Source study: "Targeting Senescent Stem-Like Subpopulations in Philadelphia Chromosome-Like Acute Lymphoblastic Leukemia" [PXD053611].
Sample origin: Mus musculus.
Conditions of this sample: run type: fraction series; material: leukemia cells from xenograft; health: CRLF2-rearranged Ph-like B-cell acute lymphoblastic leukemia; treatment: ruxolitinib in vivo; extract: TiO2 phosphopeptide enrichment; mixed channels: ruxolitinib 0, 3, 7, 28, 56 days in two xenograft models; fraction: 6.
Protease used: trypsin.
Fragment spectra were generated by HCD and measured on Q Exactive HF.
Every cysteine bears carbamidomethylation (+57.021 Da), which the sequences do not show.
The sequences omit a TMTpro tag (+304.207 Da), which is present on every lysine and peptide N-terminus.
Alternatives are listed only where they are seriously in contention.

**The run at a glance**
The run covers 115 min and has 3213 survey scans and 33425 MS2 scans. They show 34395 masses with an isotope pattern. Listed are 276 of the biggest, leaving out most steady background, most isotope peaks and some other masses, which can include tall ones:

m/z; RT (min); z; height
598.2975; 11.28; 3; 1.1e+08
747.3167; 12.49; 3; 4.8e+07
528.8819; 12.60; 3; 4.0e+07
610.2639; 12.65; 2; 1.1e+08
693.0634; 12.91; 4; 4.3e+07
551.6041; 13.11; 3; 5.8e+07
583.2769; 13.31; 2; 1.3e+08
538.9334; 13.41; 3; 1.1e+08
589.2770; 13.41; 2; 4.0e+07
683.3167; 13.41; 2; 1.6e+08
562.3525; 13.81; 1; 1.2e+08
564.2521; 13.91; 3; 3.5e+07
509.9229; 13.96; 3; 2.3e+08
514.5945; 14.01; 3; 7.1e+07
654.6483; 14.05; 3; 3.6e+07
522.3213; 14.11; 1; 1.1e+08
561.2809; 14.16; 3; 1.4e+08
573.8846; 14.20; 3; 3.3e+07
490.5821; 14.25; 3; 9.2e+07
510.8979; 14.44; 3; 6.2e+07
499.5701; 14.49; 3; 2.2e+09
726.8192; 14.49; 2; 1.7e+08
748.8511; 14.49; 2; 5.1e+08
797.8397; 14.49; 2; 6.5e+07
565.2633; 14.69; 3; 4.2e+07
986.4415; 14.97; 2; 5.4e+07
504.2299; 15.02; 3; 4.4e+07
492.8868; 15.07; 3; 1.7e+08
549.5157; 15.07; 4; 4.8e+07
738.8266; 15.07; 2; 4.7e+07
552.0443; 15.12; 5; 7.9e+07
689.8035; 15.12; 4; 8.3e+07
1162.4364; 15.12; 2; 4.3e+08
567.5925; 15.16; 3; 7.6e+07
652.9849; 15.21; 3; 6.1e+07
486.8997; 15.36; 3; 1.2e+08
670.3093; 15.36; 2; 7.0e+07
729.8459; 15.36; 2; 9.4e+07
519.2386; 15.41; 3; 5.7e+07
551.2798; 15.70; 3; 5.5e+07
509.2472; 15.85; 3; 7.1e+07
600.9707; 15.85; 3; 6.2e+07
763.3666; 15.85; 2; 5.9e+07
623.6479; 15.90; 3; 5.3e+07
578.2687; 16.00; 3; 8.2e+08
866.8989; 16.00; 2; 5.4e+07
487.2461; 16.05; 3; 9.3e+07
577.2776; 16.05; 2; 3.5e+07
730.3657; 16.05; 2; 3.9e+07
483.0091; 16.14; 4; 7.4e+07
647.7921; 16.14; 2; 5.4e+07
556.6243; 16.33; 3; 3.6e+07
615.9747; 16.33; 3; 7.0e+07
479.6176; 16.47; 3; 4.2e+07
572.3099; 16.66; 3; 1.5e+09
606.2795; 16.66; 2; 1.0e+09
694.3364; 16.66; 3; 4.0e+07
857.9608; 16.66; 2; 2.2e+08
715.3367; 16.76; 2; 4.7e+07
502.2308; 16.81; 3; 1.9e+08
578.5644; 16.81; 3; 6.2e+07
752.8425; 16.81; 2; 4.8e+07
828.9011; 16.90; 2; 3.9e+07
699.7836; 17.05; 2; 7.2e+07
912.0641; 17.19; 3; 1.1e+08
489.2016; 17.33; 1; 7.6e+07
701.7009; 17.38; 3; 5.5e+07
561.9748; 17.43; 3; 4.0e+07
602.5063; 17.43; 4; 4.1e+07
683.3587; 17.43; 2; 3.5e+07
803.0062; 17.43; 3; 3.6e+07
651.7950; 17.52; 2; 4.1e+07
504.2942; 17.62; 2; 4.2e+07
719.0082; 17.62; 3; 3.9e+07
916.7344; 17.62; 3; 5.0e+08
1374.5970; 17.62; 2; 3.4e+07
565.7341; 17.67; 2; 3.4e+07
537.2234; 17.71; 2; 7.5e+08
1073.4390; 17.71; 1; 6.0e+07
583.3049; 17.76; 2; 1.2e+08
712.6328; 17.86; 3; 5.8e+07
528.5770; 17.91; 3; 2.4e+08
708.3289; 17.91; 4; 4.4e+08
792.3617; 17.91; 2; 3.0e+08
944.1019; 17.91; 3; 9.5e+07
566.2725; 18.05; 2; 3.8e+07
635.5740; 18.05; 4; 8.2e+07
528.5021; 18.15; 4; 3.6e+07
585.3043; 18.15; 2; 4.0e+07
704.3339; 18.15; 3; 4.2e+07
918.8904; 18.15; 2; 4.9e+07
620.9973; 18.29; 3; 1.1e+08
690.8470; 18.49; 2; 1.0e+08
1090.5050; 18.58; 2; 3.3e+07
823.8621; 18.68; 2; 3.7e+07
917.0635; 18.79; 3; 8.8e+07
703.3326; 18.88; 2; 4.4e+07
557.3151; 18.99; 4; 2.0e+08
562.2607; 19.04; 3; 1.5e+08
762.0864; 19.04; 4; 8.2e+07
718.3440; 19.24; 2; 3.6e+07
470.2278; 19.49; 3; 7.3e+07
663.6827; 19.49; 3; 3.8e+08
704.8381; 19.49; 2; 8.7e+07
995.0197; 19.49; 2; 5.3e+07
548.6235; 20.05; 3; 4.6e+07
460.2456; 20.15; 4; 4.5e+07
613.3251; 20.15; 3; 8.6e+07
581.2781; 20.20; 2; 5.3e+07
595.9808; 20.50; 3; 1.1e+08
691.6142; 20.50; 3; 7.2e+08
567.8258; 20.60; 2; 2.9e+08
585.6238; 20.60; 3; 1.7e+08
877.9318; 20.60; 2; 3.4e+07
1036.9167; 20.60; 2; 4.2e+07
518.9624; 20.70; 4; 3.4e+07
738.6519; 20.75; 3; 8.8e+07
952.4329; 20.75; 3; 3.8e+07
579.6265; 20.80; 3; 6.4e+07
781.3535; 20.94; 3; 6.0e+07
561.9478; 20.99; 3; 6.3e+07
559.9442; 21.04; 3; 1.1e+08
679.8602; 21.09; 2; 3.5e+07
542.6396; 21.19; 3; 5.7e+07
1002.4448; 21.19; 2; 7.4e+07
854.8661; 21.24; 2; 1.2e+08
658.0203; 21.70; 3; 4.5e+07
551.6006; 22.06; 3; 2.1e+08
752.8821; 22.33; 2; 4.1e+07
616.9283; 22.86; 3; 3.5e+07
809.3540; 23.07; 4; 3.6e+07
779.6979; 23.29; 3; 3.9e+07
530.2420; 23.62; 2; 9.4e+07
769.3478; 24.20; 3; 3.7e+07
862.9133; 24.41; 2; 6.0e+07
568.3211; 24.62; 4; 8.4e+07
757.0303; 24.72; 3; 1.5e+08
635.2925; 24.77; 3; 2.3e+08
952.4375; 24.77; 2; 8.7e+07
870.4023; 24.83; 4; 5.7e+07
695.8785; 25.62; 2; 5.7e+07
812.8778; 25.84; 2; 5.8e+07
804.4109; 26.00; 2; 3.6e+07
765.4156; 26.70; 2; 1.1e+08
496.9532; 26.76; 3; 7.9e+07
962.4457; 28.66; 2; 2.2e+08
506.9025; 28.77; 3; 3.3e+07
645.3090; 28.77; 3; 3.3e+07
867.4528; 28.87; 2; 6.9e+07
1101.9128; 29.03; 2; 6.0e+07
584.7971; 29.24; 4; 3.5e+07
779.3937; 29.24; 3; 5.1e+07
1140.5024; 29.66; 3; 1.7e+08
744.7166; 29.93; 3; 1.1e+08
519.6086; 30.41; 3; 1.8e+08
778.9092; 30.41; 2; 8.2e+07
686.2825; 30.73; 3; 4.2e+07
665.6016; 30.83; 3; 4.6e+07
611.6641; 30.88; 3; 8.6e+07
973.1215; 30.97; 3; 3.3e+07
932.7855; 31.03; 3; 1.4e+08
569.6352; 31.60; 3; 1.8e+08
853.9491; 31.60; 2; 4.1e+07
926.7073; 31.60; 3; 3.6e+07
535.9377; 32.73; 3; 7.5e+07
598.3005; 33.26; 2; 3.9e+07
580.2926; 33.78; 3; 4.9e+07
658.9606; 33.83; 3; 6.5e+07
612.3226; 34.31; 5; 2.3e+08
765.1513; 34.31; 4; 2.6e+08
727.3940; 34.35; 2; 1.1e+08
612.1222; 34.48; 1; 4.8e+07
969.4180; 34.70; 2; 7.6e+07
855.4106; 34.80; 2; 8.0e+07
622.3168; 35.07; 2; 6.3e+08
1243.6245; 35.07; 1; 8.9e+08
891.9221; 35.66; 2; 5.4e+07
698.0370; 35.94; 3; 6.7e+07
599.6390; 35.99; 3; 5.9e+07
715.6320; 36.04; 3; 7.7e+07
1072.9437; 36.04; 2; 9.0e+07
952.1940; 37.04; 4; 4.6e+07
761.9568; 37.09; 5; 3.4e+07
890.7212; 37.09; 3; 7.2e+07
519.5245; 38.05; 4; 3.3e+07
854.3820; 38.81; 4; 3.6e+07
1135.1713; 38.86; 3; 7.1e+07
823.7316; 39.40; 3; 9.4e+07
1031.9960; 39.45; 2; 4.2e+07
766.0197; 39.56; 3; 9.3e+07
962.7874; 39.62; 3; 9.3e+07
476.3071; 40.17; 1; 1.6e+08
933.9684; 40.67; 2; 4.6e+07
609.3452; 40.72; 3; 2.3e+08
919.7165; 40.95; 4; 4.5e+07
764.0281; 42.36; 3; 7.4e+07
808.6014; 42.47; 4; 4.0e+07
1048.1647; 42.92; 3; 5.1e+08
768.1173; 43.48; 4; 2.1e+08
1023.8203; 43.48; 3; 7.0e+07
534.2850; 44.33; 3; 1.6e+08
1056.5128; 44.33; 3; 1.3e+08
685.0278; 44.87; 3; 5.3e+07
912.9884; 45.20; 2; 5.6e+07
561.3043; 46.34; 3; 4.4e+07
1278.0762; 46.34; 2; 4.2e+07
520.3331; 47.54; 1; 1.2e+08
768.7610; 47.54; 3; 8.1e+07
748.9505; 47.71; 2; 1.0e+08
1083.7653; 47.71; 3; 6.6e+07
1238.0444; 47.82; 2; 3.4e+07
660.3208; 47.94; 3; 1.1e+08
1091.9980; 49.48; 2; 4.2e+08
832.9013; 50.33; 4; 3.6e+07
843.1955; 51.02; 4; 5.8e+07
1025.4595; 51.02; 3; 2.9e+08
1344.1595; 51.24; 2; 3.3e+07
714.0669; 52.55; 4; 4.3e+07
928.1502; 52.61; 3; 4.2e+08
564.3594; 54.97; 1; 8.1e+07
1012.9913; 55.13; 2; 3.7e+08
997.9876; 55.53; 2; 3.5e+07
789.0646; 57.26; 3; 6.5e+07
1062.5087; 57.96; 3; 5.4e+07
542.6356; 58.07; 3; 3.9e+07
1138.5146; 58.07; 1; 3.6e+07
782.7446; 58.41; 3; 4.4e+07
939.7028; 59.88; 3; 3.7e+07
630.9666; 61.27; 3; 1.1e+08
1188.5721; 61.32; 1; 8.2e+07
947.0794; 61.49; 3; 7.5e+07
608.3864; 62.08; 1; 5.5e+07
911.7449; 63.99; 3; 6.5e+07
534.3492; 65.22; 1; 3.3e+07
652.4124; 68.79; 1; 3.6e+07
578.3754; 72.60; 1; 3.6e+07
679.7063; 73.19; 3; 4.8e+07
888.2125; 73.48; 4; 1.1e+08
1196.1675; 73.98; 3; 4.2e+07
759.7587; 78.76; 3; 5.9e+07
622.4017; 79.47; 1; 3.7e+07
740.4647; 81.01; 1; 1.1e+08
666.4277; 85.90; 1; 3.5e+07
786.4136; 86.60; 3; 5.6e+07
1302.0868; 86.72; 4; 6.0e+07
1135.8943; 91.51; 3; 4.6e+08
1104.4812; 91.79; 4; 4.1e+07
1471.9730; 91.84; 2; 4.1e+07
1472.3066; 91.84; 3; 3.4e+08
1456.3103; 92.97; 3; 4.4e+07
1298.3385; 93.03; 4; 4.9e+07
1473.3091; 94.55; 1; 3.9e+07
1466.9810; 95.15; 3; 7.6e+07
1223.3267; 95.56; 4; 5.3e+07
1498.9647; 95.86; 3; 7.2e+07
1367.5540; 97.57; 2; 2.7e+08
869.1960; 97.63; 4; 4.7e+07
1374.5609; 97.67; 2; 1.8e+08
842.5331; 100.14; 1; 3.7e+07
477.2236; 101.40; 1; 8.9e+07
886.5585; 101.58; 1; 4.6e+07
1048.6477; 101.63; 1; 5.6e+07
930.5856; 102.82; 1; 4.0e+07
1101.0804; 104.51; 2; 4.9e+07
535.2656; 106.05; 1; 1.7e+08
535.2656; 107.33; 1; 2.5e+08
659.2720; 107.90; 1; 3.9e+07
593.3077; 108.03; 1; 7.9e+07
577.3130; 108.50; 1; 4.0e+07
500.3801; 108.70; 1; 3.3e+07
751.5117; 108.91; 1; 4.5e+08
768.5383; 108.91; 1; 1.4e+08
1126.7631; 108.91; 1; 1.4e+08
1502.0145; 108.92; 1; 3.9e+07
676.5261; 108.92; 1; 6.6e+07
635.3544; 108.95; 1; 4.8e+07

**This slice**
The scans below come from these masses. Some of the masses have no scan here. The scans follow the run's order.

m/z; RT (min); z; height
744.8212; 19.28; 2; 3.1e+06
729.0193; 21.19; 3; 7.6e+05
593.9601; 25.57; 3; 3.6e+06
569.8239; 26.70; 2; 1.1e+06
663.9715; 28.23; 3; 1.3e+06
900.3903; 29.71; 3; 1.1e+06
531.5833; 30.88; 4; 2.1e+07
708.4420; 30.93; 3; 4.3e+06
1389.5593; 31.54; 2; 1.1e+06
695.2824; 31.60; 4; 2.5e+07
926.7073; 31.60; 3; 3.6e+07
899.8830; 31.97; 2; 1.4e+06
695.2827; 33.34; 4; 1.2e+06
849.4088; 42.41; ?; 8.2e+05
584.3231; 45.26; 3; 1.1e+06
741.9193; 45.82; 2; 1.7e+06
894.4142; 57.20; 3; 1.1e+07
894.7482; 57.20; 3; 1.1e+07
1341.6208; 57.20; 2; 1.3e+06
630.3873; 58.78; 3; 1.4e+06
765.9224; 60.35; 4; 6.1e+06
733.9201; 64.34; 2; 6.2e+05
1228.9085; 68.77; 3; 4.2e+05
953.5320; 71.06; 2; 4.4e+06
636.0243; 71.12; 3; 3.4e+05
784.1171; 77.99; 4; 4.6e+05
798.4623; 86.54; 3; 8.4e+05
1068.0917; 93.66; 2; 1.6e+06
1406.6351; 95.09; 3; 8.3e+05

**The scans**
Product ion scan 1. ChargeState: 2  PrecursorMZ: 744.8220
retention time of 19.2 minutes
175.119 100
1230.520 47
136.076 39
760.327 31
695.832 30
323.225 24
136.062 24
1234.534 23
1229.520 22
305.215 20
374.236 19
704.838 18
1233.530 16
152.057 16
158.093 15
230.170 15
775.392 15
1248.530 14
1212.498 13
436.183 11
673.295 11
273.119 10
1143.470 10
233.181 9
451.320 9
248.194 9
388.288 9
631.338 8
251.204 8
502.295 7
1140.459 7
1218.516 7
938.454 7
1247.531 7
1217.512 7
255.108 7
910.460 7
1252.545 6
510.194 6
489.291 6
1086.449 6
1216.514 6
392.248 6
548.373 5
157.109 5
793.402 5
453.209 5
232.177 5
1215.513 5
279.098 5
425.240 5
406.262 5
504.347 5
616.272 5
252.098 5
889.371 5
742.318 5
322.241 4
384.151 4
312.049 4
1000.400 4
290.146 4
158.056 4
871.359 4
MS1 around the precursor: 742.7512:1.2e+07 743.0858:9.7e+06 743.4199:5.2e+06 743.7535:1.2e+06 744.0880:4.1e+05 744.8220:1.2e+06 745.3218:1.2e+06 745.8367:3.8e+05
Matched peaks: {"175.119": "y1 +R", "290.146": "y2 +D", "453.209": "y3 +Y", "616.272": "y4 +Y", "673.295": "y5 +G", "760.327": "y6 +S", "889.371": "y7 +E", "157.109": "y1-H2O", "158.093": "y1-NH3", "273.119": "y2-NH3", "436.183": "y3-NH3", "742.318": "y6-H2O", "871.359": "y7-H2O", "1000.400": "y8-NH3", "502.295": "b2-H3PO4", "631.338": "b3-H3PO4", "775.392": "b5-H3PO4", "938.454": "b6-H3PO4", "695.832": "prec-H3PO4++", "279.098": "int. YD", "136.076": "imm. Y", "305.215": "whole tag"}
Proposed sequence: S(ph)QESGYYDR
Confidence: 99%

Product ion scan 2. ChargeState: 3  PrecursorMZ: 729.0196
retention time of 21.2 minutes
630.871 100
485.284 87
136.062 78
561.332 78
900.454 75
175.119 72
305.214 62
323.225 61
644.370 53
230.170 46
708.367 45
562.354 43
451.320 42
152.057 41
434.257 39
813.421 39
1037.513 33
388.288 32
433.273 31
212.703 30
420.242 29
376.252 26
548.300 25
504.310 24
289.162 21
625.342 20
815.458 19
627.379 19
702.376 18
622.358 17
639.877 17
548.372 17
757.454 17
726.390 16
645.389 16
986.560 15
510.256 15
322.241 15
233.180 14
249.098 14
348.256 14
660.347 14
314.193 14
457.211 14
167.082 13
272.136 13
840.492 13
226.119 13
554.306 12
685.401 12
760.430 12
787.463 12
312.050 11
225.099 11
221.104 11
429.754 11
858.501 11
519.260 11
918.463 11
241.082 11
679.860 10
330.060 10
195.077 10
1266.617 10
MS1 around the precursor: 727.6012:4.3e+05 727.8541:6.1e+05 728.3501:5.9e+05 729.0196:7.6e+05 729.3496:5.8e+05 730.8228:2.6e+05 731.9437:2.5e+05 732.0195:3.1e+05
Matched peaks: {"175.119": "y1 +R", "289.162": "y2 +N", "485.284": "y4 +PV", "376.252": "b1 +A", "433.273": "b2 +G", "504.310": "b3 +A", "561.332": "b4 +G", "708.367": "b5 +M(ox)", "272.136": "y2-NH3", "554.306": "y5-H3PO4", "625.342": "y6-H3PO4", "726.390": "y7-H3PO4", "813.421": "y8-H3PO4", "900.454": "y9-H3PO4", "1037.513": "y10-H3PO4", "519.260": "y10-H3PO4++", "1266.617": "y12-H3PO4", "644.370": "b5-CH4SO", "757.454": "b6-CH4SO", "858.501": "b7-CH4SO", "986.560": "b8-CH4SO", "348.256": "a1", "305.214": "whole tag"}
Proposed sequence: AGAGM(ox)ITQHSSTAS(ph)PVNR
Confidence: 99%

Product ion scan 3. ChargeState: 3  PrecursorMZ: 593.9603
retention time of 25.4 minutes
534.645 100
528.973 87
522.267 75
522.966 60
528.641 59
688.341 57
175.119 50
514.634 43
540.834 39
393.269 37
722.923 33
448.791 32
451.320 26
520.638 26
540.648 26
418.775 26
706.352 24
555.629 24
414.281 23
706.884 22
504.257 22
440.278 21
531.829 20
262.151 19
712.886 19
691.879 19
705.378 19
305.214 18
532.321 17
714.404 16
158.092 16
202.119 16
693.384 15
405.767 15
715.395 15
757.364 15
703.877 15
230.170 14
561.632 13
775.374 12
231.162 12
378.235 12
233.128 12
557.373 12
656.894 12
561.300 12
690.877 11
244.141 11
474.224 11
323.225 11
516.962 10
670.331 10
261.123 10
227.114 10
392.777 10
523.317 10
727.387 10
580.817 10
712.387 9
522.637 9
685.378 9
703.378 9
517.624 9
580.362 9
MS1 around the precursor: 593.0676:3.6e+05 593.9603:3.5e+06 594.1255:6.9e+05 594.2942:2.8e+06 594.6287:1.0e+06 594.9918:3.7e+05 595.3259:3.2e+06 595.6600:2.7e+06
Matched peaks: {"175.119": "y1 +R", "262.151": "y2 +S", "522.267": "y4 +PY", "231.162": "b1++ +R", "414.281": "b4++ +LPR", "158.092": "y1-NH3", "244.141": "y2-H2O", "504.257": "y4-H2O", "688.341": "y6-H3PO4", "557.373": "b2-NH3", "405.767": "b4-NH3++", "448.791": "b5-H3PO4++", "580.817": "b7-H3PO4++", "561.300": "prec-H3PO4+++", "305.214": "whole tag", "561.632": "prec-H3PO4+++ 13C"}
Proposed sequence: RLPRS(ph)PS(ph)PYSR
Confidence: 98%

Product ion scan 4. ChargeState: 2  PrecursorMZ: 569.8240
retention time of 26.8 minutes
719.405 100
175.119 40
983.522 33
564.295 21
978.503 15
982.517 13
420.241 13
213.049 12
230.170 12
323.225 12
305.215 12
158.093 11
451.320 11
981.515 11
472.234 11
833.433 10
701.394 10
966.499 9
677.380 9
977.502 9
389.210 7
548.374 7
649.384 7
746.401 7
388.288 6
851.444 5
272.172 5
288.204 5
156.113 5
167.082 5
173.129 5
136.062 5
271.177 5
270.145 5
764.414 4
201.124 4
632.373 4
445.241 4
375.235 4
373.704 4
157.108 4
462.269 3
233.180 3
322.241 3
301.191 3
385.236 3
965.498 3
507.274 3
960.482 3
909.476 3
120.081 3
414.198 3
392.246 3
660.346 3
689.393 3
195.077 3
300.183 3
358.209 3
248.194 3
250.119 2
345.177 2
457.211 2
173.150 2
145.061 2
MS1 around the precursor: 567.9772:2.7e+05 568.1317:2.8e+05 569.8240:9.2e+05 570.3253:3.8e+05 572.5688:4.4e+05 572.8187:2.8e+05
Matched peaks: {"175.119": "y1 +R", "288.204": "y2 +I", "375.235": "y3 +S", "632.373": "y6 +GSL", "719.405": "y7 +S", "420.241": "b1 +D", "507.274": "b2 +S", "564.295": "b3 +G", "764.414": "b5 +SL", "851.444": "b6 +S", "157.108": "y1-H2O", "158.093": "y1-NH3", "271.177": "y2-NH3", "358.209": "y3-NH3", "701.394": "y7-H2O", "746.401": "b5-H2O", "833.433": "b6-H2O", "392.246": "a1", "145.061": "int. SG", "173.129": "int. SL-CO", "201.124": "int. SL", "345.177": "int. SGSL", "305.215": "whole tag"}
Proposed sequence: DSGSLSIR
Confidence: 40%
Could also be: DSGSSLIR, probability 35%; none of these, probability 25%
These differ by one swap of neighbours.

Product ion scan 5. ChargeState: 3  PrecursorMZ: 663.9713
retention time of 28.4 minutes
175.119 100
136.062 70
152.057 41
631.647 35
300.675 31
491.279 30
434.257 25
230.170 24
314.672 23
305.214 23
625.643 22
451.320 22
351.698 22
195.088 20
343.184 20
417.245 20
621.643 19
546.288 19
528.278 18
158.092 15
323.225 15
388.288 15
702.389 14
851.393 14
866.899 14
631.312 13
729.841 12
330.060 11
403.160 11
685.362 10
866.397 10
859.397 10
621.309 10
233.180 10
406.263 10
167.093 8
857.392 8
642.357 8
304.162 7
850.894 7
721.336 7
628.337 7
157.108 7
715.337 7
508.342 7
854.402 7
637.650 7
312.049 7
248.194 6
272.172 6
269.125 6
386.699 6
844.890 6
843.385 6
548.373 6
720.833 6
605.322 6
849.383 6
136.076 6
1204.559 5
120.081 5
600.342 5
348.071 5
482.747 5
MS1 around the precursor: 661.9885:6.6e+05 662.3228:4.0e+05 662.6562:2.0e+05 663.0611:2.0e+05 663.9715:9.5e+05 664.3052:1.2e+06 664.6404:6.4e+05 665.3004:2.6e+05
Matched peaks: {"175.119": "y1 +R", "304.162": "y2 +E", "417.245": "y3 +L", "546.288": "y4 +E", "702.389": "y5 +R", "351.698": "y5++", "482.747": "y7++ +FD", "434.257": "b1 +E", "491.279": "b2 +G", "628.337": "b3 +H", "314.672": "b3++", "685.362": "b4 +G", "343.184": "b4++", "386.699": "b5++ +S", "157.108": "y1-H2O", "158.092": "y1-NH3", "528.278": "y4-H2O", "729.841": "y13-H3PO4++", "406.263": "a1", "600.342": "a3", "631.312": "prec-H3PO4+++", "167.093": "int. GH-CO", "195.088": "int. GH", "120.081": "imm. F", "305.214": "whole tag"}
Proposed sequence: EGHGSSS(ph)FDRELER
Confidence: 50%
Could also be: EGHGSS(ph)SFDRELER, probability 35%; EGHGS(ph)SSFDRELER, probability 10%
Too few site-determining ions to place the modification firmly.

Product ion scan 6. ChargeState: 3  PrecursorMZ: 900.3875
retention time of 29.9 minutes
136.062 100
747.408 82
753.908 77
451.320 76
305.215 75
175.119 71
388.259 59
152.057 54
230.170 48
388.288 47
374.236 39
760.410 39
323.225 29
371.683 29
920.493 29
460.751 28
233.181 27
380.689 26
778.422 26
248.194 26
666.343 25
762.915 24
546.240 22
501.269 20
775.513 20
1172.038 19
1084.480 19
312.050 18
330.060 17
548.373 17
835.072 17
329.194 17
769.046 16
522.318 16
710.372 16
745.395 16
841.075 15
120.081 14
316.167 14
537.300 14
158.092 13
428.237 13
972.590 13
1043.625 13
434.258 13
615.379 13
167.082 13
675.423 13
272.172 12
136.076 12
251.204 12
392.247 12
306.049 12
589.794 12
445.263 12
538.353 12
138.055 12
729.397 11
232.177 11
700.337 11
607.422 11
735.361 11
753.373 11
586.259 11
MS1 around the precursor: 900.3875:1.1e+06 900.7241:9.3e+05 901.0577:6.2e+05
Matched peaks: {"175.119": "y1 +R", "445.263": "y4 +GGR", "316.167": "y6++ +GE", "380.689": "y7++ +E", "546.240": "y10++ +SED", "323.225": "b3++ +RIA", "920.493": "b5 +CD", "460.751": "b5++", "589.794": "b7++ +EE", "158.092": "y1-NH3", "428.237": "y4-NH3", "371.683": "y7-H2O++", "120.081": "imm. F", "305.215": "whole tag"}
Proposed sequence: RIACDEEFS(ph)DSEDEGEGGRR via the M+1 peak
Confidence: 80%
Could also be: RIACDEEFSDS(ph)EDEGEGGRR via the M+1 peak, probability 5%
Too few site-determining ions to place the modification firmly.

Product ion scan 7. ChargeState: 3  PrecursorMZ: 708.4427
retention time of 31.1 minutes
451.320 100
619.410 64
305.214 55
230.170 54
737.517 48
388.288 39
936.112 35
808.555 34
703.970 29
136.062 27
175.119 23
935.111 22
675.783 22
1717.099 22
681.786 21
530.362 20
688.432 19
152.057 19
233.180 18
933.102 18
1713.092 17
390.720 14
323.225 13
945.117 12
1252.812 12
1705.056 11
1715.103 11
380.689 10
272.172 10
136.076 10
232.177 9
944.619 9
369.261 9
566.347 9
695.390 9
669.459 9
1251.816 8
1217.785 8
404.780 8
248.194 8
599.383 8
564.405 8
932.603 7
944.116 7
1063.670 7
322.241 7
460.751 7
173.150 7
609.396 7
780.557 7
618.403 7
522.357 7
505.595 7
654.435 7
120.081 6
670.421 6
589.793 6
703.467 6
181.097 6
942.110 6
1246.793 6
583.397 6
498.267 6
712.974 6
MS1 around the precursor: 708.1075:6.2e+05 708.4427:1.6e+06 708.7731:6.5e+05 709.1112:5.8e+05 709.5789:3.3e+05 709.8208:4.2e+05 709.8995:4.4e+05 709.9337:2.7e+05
Matched peaks: {"451.320": "y1 +K", "522.357": "y2 +A", "619.410": "y3 +P", "737.517": "b1 +K", "369.261": "b1++", "808.555": "b2 +A", "404.780": "b2++", "669.459": "b4++ +PK", "688.432": "y4-H3PO4", "1217.785": "y6-H3PO4", "609.396": "y6-H3PO4++", "703.970": "b5-H3PO4++", "780.557": "a2", "675.783": "prec-H3PO4+++", "305.214": "whole tag"}
Proposed sequence: KAPKS(ph)PAK
Confidence: 99%

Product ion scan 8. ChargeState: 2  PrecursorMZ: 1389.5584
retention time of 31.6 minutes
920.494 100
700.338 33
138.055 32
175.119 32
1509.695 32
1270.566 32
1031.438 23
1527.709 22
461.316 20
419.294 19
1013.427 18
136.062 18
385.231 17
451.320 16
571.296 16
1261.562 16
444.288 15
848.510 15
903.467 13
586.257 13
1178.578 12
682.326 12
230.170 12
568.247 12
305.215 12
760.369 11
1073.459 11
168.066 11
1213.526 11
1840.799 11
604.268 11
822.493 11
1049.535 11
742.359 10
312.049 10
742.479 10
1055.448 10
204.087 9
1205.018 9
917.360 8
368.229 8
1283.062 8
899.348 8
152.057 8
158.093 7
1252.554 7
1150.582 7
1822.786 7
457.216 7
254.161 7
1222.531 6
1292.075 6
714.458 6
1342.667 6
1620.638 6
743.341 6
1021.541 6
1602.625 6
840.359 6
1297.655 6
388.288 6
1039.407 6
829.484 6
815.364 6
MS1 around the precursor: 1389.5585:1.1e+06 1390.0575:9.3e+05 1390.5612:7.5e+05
Matched peaks: {"175.119": "y1 +R", "760.369": "y7", "461.316": "b1 +R", "920.494": "b5", "1049.535": "b6 +E", "1178.578": "b7 +E", "158.093": "y1-NH3", "742.359": "y7-H2O", "743.341": "y7-NH3", "1073.459": "y10-H3PO4", "903.467": "b5-NH3", "1509.695": "b10-H3PO4", "1021.541": "a6", "1150.582": "a7", "305.215": "whole tag"}
Proposed sequence: RIACDEEFS(ph)DS(ph)EDEGEGGRR
Confidence: 90%

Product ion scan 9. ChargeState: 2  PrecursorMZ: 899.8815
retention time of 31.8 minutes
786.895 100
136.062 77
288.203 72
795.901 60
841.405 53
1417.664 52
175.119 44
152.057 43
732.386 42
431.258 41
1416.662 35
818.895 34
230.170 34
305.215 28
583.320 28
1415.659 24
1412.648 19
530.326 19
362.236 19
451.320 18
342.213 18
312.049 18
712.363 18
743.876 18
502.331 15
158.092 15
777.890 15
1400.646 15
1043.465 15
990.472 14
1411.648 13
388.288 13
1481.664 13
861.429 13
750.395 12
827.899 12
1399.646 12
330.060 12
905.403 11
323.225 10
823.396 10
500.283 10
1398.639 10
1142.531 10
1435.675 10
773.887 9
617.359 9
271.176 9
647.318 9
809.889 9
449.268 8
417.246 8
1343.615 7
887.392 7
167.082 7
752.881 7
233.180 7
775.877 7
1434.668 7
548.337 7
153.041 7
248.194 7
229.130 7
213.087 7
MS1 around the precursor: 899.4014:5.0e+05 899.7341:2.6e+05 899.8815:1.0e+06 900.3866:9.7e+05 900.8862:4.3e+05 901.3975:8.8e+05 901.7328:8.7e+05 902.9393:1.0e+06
Matched peaks: {"175.119": "y1 +R", "288.203": "y2 +L", "417.246": "y3 +E", "362.236": "b1 +G", "449.268": "b2 +S", "548.337": "b3 +V", "158.092": "y1-NH3", "271.176": "y2-NH3", "500.283": "y4-CH4SO", "647.318": "y5-CH4SO", "905.403": "y7-CH4SO", "431.258": "b2-H2O", "530.326": "b3-H2O", "617.359": "b4-H3PO4", "732.386": "b5-H3PO4", "861.429": "b6-H3PO4", "990.472": "b7-H3PO4", "305.215": "whole tag"}
Proposed sequence: GSVS(ph)DEEM(ox)M(ox)ELR
Confidence: 95%

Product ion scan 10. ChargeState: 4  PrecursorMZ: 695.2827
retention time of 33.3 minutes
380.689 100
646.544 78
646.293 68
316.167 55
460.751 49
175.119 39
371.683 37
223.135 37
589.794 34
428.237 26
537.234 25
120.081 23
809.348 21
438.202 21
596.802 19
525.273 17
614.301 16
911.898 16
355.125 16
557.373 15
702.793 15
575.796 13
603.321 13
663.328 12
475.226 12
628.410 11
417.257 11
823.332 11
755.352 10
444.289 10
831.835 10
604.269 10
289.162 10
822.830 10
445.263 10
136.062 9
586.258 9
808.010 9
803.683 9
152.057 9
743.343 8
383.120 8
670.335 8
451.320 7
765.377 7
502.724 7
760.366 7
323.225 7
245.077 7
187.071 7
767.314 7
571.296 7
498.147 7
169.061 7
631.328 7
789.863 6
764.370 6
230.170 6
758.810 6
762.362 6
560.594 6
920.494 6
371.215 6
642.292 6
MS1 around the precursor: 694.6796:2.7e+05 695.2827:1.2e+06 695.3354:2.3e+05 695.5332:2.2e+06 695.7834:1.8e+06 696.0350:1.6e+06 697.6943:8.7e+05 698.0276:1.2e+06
The same neutral mass as scan 8, in a different charge state, but 2 min later. Shared peaks include that scan's b5, y1 and y7.
Matched peaks: {"175.119": "y1 +R", "445.263": "y4 +GGR", "223.135": "y4++", "631.328": "y6 +GE", "316.167": "y6++", "760.366": "y7 +E", "380.689": "y7++", "438.202": "y8++ +D", "502.724": "y9++ +E", "323.225": "b3++ +RIA", "920.494": "b5 +CD", "460.751": "b5++", "525.273": "b6++ +E", "589.794": "b7++ +E", "663.328": "b8++ +F", "371.215": "y3-NH3", "428.237": "y4-NH3", "614.301": "y6-NH3", "743.343": "y7-NH3", "371.683": "y7-H2O++", "537.234": "y10-H3PO4++", "557.373": "b2-NH3", "628.410": "b3-NH3", "755.352": "b10-H3PO4++", "169.061": "int. EG-H2O", "187.071": "int. EG", "245.077": "int. DE", "120.081": "imm. F"}
Proposed sequence: RIACDEEFS(ph)DS(ph)EDEGEGGRR
Confidence: 99%

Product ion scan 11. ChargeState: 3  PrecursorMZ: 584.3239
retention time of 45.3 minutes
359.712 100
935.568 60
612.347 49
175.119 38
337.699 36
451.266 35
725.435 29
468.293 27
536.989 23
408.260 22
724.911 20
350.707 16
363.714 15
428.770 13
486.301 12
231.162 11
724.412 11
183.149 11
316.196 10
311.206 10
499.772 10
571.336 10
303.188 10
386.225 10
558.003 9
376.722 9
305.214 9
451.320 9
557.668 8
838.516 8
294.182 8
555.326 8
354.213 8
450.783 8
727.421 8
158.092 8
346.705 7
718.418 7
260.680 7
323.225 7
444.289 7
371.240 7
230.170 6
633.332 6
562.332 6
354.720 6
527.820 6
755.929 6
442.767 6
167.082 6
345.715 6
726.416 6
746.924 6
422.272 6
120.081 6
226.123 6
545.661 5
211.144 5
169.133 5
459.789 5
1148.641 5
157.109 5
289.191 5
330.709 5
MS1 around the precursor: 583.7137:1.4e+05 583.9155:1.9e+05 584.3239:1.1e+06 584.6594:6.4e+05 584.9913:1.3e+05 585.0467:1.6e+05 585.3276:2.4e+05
Matched peaks: {"175.119": "y1 +R", "371.240": "y3 +PV", "468.293": "y4 +P", "555.326": "y5 +S", "612.347": "y6 +G", "725.435": "y7 +I", "838.516": "y8 +I", "935.568": "y9 +P", "231.162": "b1++ +R", "157.109": "y1-H2O", "158.092": "y1-NH3", "354.213": "y3-NH3", "451.266": "y4-NH3", "316.196": "b3-H2O++", "718.418": "b4-H3PO4", "359.712": "b4-H3PO4++", "633.332": "b9-H2O++", "183.149": "int. PI-CO", "211.144": "int. PI", "294.182": "int. PPV", "305.214": "whole tag"}
Proposed sequence: RSTS(ph)PIIGSPPVR
Confidence: 55%
Could also be: RST(ph)SPIIGSPPVR, probability 30%; RS(ph)TSPIIGSPPVR, probability 15%
Too few site-determining ions to place the modification firmly.

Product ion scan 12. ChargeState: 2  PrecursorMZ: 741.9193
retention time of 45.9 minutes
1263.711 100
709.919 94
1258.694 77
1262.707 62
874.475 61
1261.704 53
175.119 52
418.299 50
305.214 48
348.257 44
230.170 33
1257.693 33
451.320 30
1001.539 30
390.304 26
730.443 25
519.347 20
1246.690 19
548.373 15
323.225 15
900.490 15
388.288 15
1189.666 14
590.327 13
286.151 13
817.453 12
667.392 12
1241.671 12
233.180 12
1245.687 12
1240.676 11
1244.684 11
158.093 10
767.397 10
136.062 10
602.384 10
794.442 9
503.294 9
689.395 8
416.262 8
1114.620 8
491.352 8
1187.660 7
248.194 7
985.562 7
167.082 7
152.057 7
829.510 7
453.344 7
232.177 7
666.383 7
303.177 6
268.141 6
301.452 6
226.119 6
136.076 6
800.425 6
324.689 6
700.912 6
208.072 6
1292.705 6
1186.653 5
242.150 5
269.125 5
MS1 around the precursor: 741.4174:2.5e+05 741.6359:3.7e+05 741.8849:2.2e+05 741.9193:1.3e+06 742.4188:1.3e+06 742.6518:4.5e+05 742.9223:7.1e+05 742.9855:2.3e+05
Matched peaks: {"175.119": "y1 +R", "303.177": "y2 +Q", "416.262": "y3 +L", "503.294": "y4 +S", "590.327": "y5 +S", "689.395": "y6 +V", "817.453": "y7 +Q", "418.299": "b1 +L", "519.347": "b2 +T", "666.383": "b3 +M(ox)", "794.442": "b4 +Q", "158.093": "y1-NH3", "286.151": "y2-NH3", "800.425": "y7-NH3", "900.490": "y8-CH4SO", "1001.539": "y9-CH4SO", "602.384": "b3-CH4SO", "730.443": "b4-CH4SO", "829.510": "b5-CH4SO", "390.304": "a1", "491.352": "a2", "709.919": "prec-CH4SO++", "305.214": "whole tag"}
Proposed sequence: LTM(ox)QVSSLQR
Confidence: 99%

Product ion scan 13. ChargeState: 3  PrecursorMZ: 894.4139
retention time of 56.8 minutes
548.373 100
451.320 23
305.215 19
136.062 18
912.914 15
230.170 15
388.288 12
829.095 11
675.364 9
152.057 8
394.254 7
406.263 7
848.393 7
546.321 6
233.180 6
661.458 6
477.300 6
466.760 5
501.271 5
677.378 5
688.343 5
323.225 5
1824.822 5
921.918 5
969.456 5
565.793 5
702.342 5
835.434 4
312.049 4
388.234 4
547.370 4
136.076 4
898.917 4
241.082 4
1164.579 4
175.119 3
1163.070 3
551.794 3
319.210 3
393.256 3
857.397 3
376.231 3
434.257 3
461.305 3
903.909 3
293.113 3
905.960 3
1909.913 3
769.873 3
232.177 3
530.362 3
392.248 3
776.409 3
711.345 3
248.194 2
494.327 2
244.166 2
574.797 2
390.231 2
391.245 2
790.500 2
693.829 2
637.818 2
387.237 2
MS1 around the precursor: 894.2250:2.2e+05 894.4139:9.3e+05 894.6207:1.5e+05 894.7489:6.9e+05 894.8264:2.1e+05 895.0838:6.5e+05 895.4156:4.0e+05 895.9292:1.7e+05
Matched peaks: {"451.320": "y1 +K", "548.373": "y2 +P", "661.458": "y3 +I", "790.500": "y4 +E", "406.263": "b1 +T", "477.300": "b2 +A", "530.362": "y2-H2O", "387.237": "y4-NH3++", "546.321": "b3-H3PO4", "675.364": "b4-H3PO4", "776.409": "b5-H3PO4", "466.760": "b6-H3PO4++", "574.797": "b8-H3PO4++", "711.345": "b11-H3PO4++", "136.076": "imm. Y", "305.215": "whole tag"}
Proposed sequence: TAS(ph)ETRSEGSEY(ph)EEIPK
Confidence: 75%
Could also be: TAS(ph)ETRSEGS(ph)EYEEIPK, probability 15%; TASET(ph)RSEGSEY(ph)EEIPK, probability 5%
Too few site-determining ions to place the modification firmly.

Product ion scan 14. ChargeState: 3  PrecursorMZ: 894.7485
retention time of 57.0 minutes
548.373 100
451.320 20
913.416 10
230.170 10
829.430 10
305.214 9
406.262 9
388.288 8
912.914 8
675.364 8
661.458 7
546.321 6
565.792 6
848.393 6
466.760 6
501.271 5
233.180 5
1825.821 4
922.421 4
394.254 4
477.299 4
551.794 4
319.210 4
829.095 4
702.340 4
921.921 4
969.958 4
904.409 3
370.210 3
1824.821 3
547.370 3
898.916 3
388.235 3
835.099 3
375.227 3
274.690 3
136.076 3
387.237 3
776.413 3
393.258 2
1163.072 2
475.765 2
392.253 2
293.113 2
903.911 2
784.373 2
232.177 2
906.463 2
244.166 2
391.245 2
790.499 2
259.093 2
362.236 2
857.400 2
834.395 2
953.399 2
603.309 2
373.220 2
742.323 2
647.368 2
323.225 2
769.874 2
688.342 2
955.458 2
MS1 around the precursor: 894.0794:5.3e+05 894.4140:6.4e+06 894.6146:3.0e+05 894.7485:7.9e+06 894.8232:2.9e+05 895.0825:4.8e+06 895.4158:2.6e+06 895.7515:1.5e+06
Matched peaks: {"451.320": "y1 +K", "548.373": "y2 +P", "274.690": "y2++", "661.458": "y3 +I", "790.499": "y4 +E", "406.262": "b1 +T", "477.299": "b2 +A", "387.237": "y4-NH3++", "546.321": "b3-H3PO4", "675.364": "b4-H3PO4", "776.413": "b5-H3PO4", "466.760": "b6-H3PO4++", "603.309": "b9-H3PO4++", "259.093": "int. EE", "136.076": "imm. Y", "305.214": "whole tag"}
Proposed sequence: TAS(ph)ETRSEGSEY(ph)EEIPK via the M+1 peak
Confidence: 50%
Could also be: TAS(ph)ETRSEGS(ph)EYEEIPK via the M+1 peak, probability 35%; none of these, probability 15%
Too few site-determining ions to place the modification firmly.

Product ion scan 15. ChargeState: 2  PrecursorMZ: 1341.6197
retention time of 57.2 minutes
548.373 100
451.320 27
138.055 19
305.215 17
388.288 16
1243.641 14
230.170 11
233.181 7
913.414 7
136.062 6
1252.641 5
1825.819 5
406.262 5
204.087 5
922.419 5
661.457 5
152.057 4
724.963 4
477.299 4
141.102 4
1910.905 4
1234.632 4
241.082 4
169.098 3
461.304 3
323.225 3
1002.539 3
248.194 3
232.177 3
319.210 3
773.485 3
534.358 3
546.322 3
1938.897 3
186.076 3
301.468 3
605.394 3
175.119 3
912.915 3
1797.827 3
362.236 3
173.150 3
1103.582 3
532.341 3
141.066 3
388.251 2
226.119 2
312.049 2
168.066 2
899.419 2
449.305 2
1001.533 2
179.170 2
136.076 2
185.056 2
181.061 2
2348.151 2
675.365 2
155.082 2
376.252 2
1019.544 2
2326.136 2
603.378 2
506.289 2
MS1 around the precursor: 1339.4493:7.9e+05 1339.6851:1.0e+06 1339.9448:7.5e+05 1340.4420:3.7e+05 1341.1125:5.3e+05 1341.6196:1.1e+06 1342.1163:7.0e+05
Matched peaks: {"451.320": "y1 +K", "548.373": "y2 +P", "661.457": "y3 +I", "406.262": "b1 +T", "477.299": "b2 +A", "546.322": "b3-H3PO4", "675.365": "b4-H3PO4", "1019.544": "b7-H3PO4", "449.305": "a2", "136.076": "imm. Y", "305.215": "whole tag"}
Proposed sequence: TAS(ph)ETRSEGS(ph)EYEEIPK via the M+1 peak
Confidence: 35%
Could also be: TAS(ph)ETRSEGSEY(ph)EEIPK via the M+1 peak, probability 35%; TASETRS(ph)EGSEY(ph)EEIPK via the M+1 peak, probability 5%; TASETRS(ph)EGS(ph)EYEEIPK via the M+1 peak, probability 5%; none of these, probability 20%
Too few site-determining ions to place the modification firmly.

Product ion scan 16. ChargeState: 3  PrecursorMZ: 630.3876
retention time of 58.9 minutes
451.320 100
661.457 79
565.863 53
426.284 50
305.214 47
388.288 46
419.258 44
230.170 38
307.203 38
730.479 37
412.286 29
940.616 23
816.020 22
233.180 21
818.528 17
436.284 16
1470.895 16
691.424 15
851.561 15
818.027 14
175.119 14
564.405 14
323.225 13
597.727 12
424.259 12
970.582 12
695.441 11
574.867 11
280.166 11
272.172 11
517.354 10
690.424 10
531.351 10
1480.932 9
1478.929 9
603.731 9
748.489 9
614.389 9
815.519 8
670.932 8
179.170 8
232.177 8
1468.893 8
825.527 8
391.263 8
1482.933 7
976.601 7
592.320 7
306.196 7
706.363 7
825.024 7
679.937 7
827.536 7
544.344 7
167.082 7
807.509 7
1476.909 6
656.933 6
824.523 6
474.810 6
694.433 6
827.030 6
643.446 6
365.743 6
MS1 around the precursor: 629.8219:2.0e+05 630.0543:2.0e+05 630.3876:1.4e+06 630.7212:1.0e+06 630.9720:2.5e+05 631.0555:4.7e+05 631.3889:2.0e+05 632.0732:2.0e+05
Matched peaks: {"451.320": "y1 +K", "564.405": "y2 +I", "661.457": "y3 +P", "1470.895": "y7", "419.258": "b1 +N", "851.561": "b2 +K", "426.284": "b2++", "474.810": "b3++ +P", "531.351": "b4++ +L", "643.446": "y3-H2O", "730.479": "y4-H3PO4", "365.743": "y4-H3PO4++", "940.616": "y6-H3PO4", "565.863": "b5-H3PO4++", "614.389": "b6-H3PO4++", "670.932": "b7-H3PO4++", "391.263": "a1", "597.727": "prec-H3PO4+++", "305.214": "whole tag"}
Proposed sequence: NKPLS(ph)PIK
Confidence: 99%

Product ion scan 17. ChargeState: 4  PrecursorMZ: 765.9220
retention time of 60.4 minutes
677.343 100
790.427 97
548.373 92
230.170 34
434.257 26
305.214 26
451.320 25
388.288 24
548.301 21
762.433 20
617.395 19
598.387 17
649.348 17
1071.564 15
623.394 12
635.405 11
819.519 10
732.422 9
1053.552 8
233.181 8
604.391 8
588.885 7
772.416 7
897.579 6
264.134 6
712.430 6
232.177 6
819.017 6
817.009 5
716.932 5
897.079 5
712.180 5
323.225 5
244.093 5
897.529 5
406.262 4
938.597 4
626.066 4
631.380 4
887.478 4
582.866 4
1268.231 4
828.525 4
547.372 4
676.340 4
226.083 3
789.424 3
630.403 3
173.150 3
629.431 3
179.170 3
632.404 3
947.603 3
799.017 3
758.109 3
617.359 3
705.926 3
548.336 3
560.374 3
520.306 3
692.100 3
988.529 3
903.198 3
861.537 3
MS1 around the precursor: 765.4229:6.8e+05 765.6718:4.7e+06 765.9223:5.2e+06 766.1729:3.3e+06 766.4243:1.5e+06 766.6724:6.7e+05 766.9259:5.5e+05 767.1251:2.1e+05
Matched peaks: {"451.320": "y1 +K", "548.373": "y2 +P", "434.257": "b1 +E", "548.301": "b2 +N", "677.343": "b3 +E", "790.427": "b4 +L", "887.478": "b5 +P", "988.529": "b6 +T", "617.395": "y3-H3PO4", "732.422": "y4-H3PO4", "582.866": "y5-H3PO4++", "799.017": "y6-H3PO4++", "897.079": "y8-H3PO4++", "772.416": "b4-H2O", "1071.564": "b7-H3PO4", "406.262": "a1", "520.306": "a2", "649.348": "a3", "762.433": "a4", "226.083": "int. NE-H2O", "244.093": "int. NE", "548.336": "int. KD", "629.431": "int. PVK", "305.214": "whole tag", "897.579": "y8-H3PO4++ 13C"}
Proposed sequence: ENELPTT(ph)PVKKDS(ph)PK via the M+1 peak
Confidence: 90%
Could also be: ENELPT(ph)TPVKKDS(ph)PK via the M+1 peak, probability 10%
Too few site-determining ions to place the modification firmly.

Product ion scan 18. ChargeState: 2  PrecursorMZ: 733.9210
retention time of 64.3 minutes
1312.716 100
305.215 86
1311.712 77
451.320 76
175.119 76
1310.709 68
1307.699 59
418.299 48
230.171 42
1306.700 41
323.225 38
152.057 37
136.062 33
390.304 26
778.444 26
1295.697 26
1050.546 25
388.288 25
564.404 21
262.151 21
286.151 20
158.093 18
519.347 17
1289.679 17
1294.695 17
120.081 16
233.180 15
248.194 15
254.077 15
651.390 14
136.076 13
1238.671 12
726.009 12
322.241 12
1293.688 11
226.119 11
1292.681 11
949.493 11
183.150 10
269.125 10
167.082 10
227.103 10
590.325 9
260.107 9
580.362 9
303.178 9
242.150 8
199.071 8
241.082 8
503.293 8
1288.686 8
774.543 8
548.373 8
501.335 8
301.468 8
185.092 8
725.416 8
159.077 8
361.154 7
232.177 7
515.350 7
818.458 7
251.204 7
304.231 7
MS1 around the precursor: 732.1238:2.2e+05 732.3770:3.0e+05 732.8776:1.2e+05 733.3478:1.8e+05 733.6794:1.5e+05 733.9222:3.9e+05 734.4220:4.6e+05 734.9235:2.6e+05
Relative to scan 12, this peptide measures about 16.00 Da lighter. Shared peaks include scan 12's b1, b2, y1, y2, y4 and y5. Shifted by that mass: scan 12's b4 to 778.444.
Matched peaks: {"175.119": "y1 +R", "303.178": "y2 +Q", "503.293": "y4 +SL", "590.325": "y5 +S", "418.299": "b1 +L", "519.347": "b2 +T", "778.444": "b4 +MQ", "158.093": "y1-NH3", "286.151": "y2-NH3", "501.335": "b2-H2O", "390.304": "a1", "305.215": "whole tag"}
Proposed sequence: LTMQVSSLQR
Confidence: 99%

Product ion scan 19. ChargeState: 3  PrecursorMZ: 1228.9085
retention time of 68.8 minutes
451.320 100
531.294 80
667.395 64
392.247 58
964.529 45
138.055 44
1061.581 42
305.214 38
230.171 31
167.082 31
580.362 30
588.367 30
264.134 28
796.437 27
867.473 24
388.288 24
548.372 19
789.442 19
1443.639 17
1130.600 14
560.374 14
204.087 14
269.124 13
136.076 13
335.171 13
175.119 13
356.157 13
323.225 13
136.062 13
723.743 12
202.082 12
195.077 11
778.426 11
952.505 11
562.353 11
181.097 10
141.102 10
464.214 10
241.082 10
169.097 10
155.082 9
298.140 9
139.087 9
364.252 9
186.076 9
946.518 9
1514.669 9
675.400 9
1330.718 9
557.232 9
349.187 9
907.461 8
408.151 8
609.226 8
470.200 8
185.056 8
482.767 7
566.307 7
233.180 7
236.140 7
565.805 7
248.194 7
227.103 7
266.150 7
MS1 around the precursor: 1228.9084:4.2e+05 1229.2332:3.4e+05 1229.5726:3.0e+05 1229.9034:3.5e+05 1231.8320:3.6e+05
Matched peaks: {"451.320": "y1 +K", "580.362": "y2 +E", "667.395": "y3 +S", "796.437": "y4 +E", "867.473": "y5 +A", "964.529": "y6 +P", "482.767": "y6++", "1061.581": "y7 +P", "531.294": "y7++", "392.247": "b1 +S", "588.367": "b3 +PV", "675.400": "b4 +S", "789.442": "b5 +N", "952.505": "b6 +Y", "1443.639": "b10", "1514.669": "b11 +A", "562.353": "y2-H2O", "778.426": "y4-H2O", "946.518": "y6-H2O", "1130.600": "y8-H3PO4", "565.805": "y8-H3PO4++", "1330.718": "y10-H3PO4", "364.252": "a1", "560.374": "a3", "141.102": "int. AP-CO", "155.082": "int. PG", "169.097": "int. AP", "202.082": "int. SN", "266.150": "int. PPA", "269.124": "int. PGN", "298.140": "int. PAE", "356.157": "int. PGNS", "464.214": "int. VSNY", "470.200": "int. PGNSN", "557.232": "int. PGNSNS", "136.076": "imm. Y", "305.214": "whole tag", "566.307": "y8-H3PO4++ 13C"}
Proposed sequence: SPVSNYSECDAPGNSNSSVSIS(ph)PPAESEK
Confidence: 98%

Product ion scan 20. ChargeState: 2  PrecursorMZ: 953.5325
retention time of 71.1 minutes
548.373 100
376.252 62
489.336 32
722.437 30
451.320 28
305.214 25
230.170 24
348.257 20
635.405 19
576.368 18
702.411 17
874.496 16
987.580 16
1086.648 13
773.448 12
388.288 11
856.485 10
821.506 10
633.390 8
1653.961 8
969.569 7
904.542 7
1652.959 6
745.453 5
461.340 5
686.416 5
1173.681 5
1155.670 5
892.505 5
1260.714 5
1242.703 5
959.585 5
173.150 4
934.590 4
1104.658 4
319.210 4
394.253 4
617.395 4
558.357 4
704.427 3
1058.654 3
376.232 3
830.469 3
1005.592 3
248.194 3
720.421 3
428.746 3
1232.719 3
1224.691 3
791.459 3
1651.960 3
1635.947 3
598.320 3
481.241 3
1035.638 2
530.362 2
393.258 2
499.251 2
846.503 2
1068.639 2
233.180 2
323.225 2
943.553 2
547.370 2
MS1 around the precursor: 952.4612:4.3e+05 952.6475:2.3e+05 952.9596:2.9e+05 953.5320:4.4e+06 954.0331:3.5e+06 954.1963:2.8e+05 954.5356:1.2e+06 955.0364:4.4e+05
Matched peaks: {"451.320": "y1 +K", "548.373": "y2 +P", "635.405": "y3 +S", "722.437": "y4 +S", "821.506": "y5 +V", "934.590": "y6 +L", "376.252": "b1 +A", "489.336": "b2 +L", "576.368": "b3 +S", "633.390": "b4 +G", "720.421": "b5 +S", "791.459": "b6 +A", "530.362": "y2-H2O", "617.395": "y3-H2O", "704.427": "y4-H2O", "1232.719": "y10-H3PO4", "558.357": "b3-H2O", "702.411": "b5-H2O", "773.448": "b6-H2O", "874.496": "b7-H3PO4", "987.580": "b8-H3PO4", "1086.648": "b9-H3PO4", "1173.681": "b10-H3PO4", "1260.714": "b11-H3PO4", "348.257": "a1", "461.340": "a2", "904.542": "prec-H3PO4++", "305.214": "whole tag"}
Proposed sequence: ALSGSAT(ph)LVSSPK
Confidence: 85%
Could also be: ALSGS(ph)ATLVSSPK, probability 10%
Too few site-determining ions to place the modification firmly.

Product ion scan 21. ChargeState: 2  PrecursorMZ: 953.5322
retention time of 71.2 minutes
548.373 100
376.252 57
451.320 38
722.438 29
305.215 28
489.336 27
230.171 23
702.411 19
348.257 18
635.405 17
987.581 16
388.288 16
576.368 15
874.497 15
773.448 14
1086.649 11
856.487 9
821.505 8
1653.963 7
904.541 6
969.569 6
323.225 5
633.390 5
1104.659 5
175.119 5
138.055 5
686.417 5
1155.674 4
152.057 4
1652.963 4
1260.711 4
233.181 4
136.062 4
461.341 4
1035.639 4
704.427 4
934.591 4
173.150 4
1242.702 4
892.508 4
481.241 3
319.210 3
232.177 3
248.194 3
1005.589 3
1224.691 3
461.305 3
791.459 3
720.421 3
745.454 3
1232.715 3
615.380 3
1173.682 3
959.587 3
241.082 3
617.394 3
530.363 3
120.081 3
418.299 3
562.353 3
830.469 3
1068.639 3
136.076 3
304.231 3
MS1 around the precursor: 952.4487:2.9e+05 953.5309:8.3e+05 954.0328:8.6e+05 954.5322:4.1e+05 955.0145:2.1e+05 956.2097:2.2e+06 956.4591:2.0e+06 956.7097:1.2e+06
The same precursor as scan 20 and at about the same time. Shared peaks include scan 20's b5, b6, y1, y2, y3, y4, y5 and y6.
Matched peaks: {"451.320": "y1 +K", "548.373": "y2 +P", "635.405": "y3 +S", "722.438": "y4 +S", "821.505": "y5 +V", "934.591": "y6 +L", "376.252": "b1 +A", "489.336": "b2 +L", "576.368": "b3 +S", "633.390": "b4 +G", "720.421": "b5 +S", "791.459": "b6 +A", "530.363": "y2-H2O", "617.394": "y3-H2O", "704.427": "y4-H2O", "1232.715": "y10-H3PO4", "615.380": "b4-H2O", "702.411": "b5-H2O", "773.448": "b6-H2O", "874.497": "b7-H3PO4", "987.581": "b8-H3PO4", "1086.649": "b9-H3PO4", "1173.682": "b10-H3PO4", "1260.711": "b11-H3PO4", "348.257": "a1", "461.341": "a2", "904.541": "prec-H3PO4++", "305.215": "whole tag"}
Proposed sequence: ALSGSAT(ph)LVSSPK
Confidence: 85%
Could also be: ALSGS(ph)ATLVSSPK, probability 15%
Too few site-determining ions to place the modification firmly.

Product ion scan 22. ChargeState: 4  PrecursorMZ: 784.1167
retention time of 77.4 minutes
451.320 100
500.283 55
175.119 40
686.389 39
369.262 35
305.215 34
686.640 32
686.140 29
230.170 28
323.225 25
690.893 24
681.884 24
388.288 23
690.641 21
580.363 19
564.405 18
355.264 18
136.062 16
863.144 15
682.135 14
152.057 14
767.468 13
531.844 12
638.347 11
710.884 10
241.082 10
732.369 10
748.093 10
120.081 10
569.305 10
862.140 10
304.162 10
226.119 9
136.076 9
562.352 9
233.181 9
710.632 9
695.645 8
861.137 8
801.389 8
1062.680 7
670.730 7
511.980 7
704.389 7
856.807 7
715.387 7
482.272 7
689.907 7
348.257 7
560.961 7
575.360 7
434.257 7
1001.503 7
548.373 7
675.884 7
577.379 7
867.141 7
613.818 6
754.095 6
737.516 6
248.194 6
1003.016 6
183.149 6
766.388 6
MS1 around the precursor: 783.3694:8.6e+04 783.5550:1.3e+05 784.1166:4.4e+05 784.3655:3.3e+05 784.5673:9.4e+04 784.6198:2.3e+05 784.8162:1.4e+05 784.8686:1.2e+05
Matched peaks: {"175.119": "y1 +R", "304.162": "y2 +E", "500.283": "y4 +PV", "737.516": "b1 +K", "369.262": "b1++", "1062.680": "b4 +PID", "531.844": "b4++", "575.360": "b5++ +S", "767.468": "b8++ +LRD", "511.980": "b8+++", "482.272": "y4-H2O", "569.305": "y5-H3PO4", "732.369": "y6-H3PO4", "136.076": "imm. Y", "305.215": "whole tag"}
Proposed sequence: KPIDSLRDS(ph)RS(ph)LS(ph)YS(ph)PVER
Confidence: 70%
Could also be: none of these, probability 30%

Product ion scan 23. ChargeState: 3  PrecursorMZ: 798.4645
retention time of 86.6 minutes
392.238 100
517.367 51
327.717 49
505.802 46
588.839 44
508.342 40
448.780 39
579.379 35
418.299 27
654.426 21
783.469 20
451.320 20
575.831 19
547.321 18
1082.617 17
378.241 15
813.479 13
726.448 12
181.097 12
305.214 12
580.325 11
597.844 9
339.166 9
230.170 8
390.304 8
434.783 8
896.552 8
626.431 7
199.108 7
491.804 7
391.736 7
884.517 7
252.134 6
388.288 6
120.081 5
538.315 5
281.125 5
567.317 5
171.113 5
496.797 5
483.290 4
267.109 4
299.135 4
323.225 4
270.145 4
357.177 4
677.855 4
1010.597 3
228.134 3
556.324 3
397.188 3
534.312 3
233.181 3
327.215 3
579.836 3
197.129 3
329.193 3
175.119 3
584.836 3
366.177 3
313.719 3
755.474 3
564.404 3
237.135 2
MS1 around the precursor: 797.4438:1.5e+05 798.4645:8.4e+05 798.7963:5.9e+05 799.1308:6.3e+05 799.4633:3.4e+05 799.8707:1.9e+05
Matched peaks: {"451.320": "y1 +K", "508.342": "y2 +G", "579.379": "y3 +A", "726.448": "y4 +F", "813.479": "y5 +S", "884.517": "y6 +A", "1082.617": "y8 +PT", "418.299": "b1 +I", "517.367": "b2 +V", "654.426": "b3 +H", "327.717": "b3++", "783.469": "b4 +E", "392.238": "b4++", "896.552": "b5 +L", "448.780": "b5++", "1010.597": "b6 +N", "505.802": "b6++", "556.324": "b7++ +T", "496.797": "b6-H2O++", "547.321": "b7-H2O++", "597.844": "b8-H2O++", "390.304": "a1", "626.431": "a3", "755.474": "a4", "171.113": "int. PT-CO", "181.097": "int. PT-H2O", "197.129": "int. VP", "199.108": "int. PT", "228.134": "int. LN", "237.135": "int. VH", "252.134": "int. PTA-H2O", "267.109": "int. HE", "270.145": "int. PTA", "339.166": "int. ELN-H2O", "357.177": "int. ELN", "366.177": "int. VHE", "120.081": "imm. F", "305.214": "whole tag"}
Proposed sequence: IVHELNTTVPTASFAGK
Confidence: 99%

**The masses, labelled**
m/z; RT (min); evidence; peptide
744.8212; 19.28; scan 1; S(ph)QESGYYDR
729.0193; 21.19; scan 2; AGAGM(ox)ITQHSSTAS(ph)PVNR
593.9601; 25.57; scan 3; RLPRS(ph)PS(ph)PYSR
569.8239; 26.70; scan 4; DSGSLSIR (only a guess)
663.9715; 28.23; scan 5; EGHGSSS(ph)FDRELER (site uncertain)
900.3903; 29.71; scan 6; RIACDEEFS(ph)DSEDEGEGGRR via the M+1 peak (site uncertain)
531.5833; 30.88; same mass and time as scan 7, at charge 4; KAPKS(ph)PAK
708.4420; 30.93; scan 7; KAPKS(ph)PAK
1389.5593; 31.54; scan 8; RIACDEEFS(ph)DS(ph)EDEGEGGRR
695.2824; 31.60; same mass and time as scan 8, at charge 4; RIACDEEFS(ph)DS(ph)EDEGEGGRR
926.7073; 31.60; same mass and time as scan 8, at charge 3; RIACDEEFS(ph)DS(ph)EDEGEGGRR
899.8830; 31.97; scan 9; GSVS(ph)DEEM(ox)M(ox)ELR
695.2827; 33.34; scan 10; RIACDEEFS(ph)DS(ph)EDEGEGGRR
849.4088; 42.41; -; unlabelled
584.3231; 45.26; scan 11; RSTS(ph)PIIGSPPVR (site uncertain)
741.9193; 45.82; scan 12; LTM(ox)QVSSLQR
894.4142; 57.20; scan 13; TAS(ph)ETRSEGSEY(ph)EEIPK (site uncertain)
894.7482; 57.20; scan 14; TAS(ph)ETRSEGSEY(ph)EEIPK via the M+1 peak (site uncertain)
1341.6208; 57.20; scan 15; TAS(ph)ETRSEGS(ph)EYEEIPK via the M+1 peak (only a guess)
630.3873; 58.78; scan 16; NKPLS(ph)PIK
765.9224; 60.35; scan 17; ENELPTT(ph)PVKKDS(ph)PK via the M+1 peak (site uncertain)
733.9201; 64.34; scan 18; LTMQVSSLQR
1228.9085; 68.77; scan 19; SPVSNYSECDAPGNSNSSVSIS(ph)PPAESEK
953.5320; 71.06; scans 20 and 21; ALSGSAT(ph)LVSSPK (site uncertain)
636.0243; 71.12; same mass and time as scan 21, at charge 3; ALSGSAT(ph)LVSSPK (site uncertain)
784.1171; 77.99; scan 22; KPIDSLRDS(ph)RS(ph)LS(ph)YS(ph)PVER (uncertain)
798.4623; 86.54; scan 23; IVHELNTTVPTASFAGK
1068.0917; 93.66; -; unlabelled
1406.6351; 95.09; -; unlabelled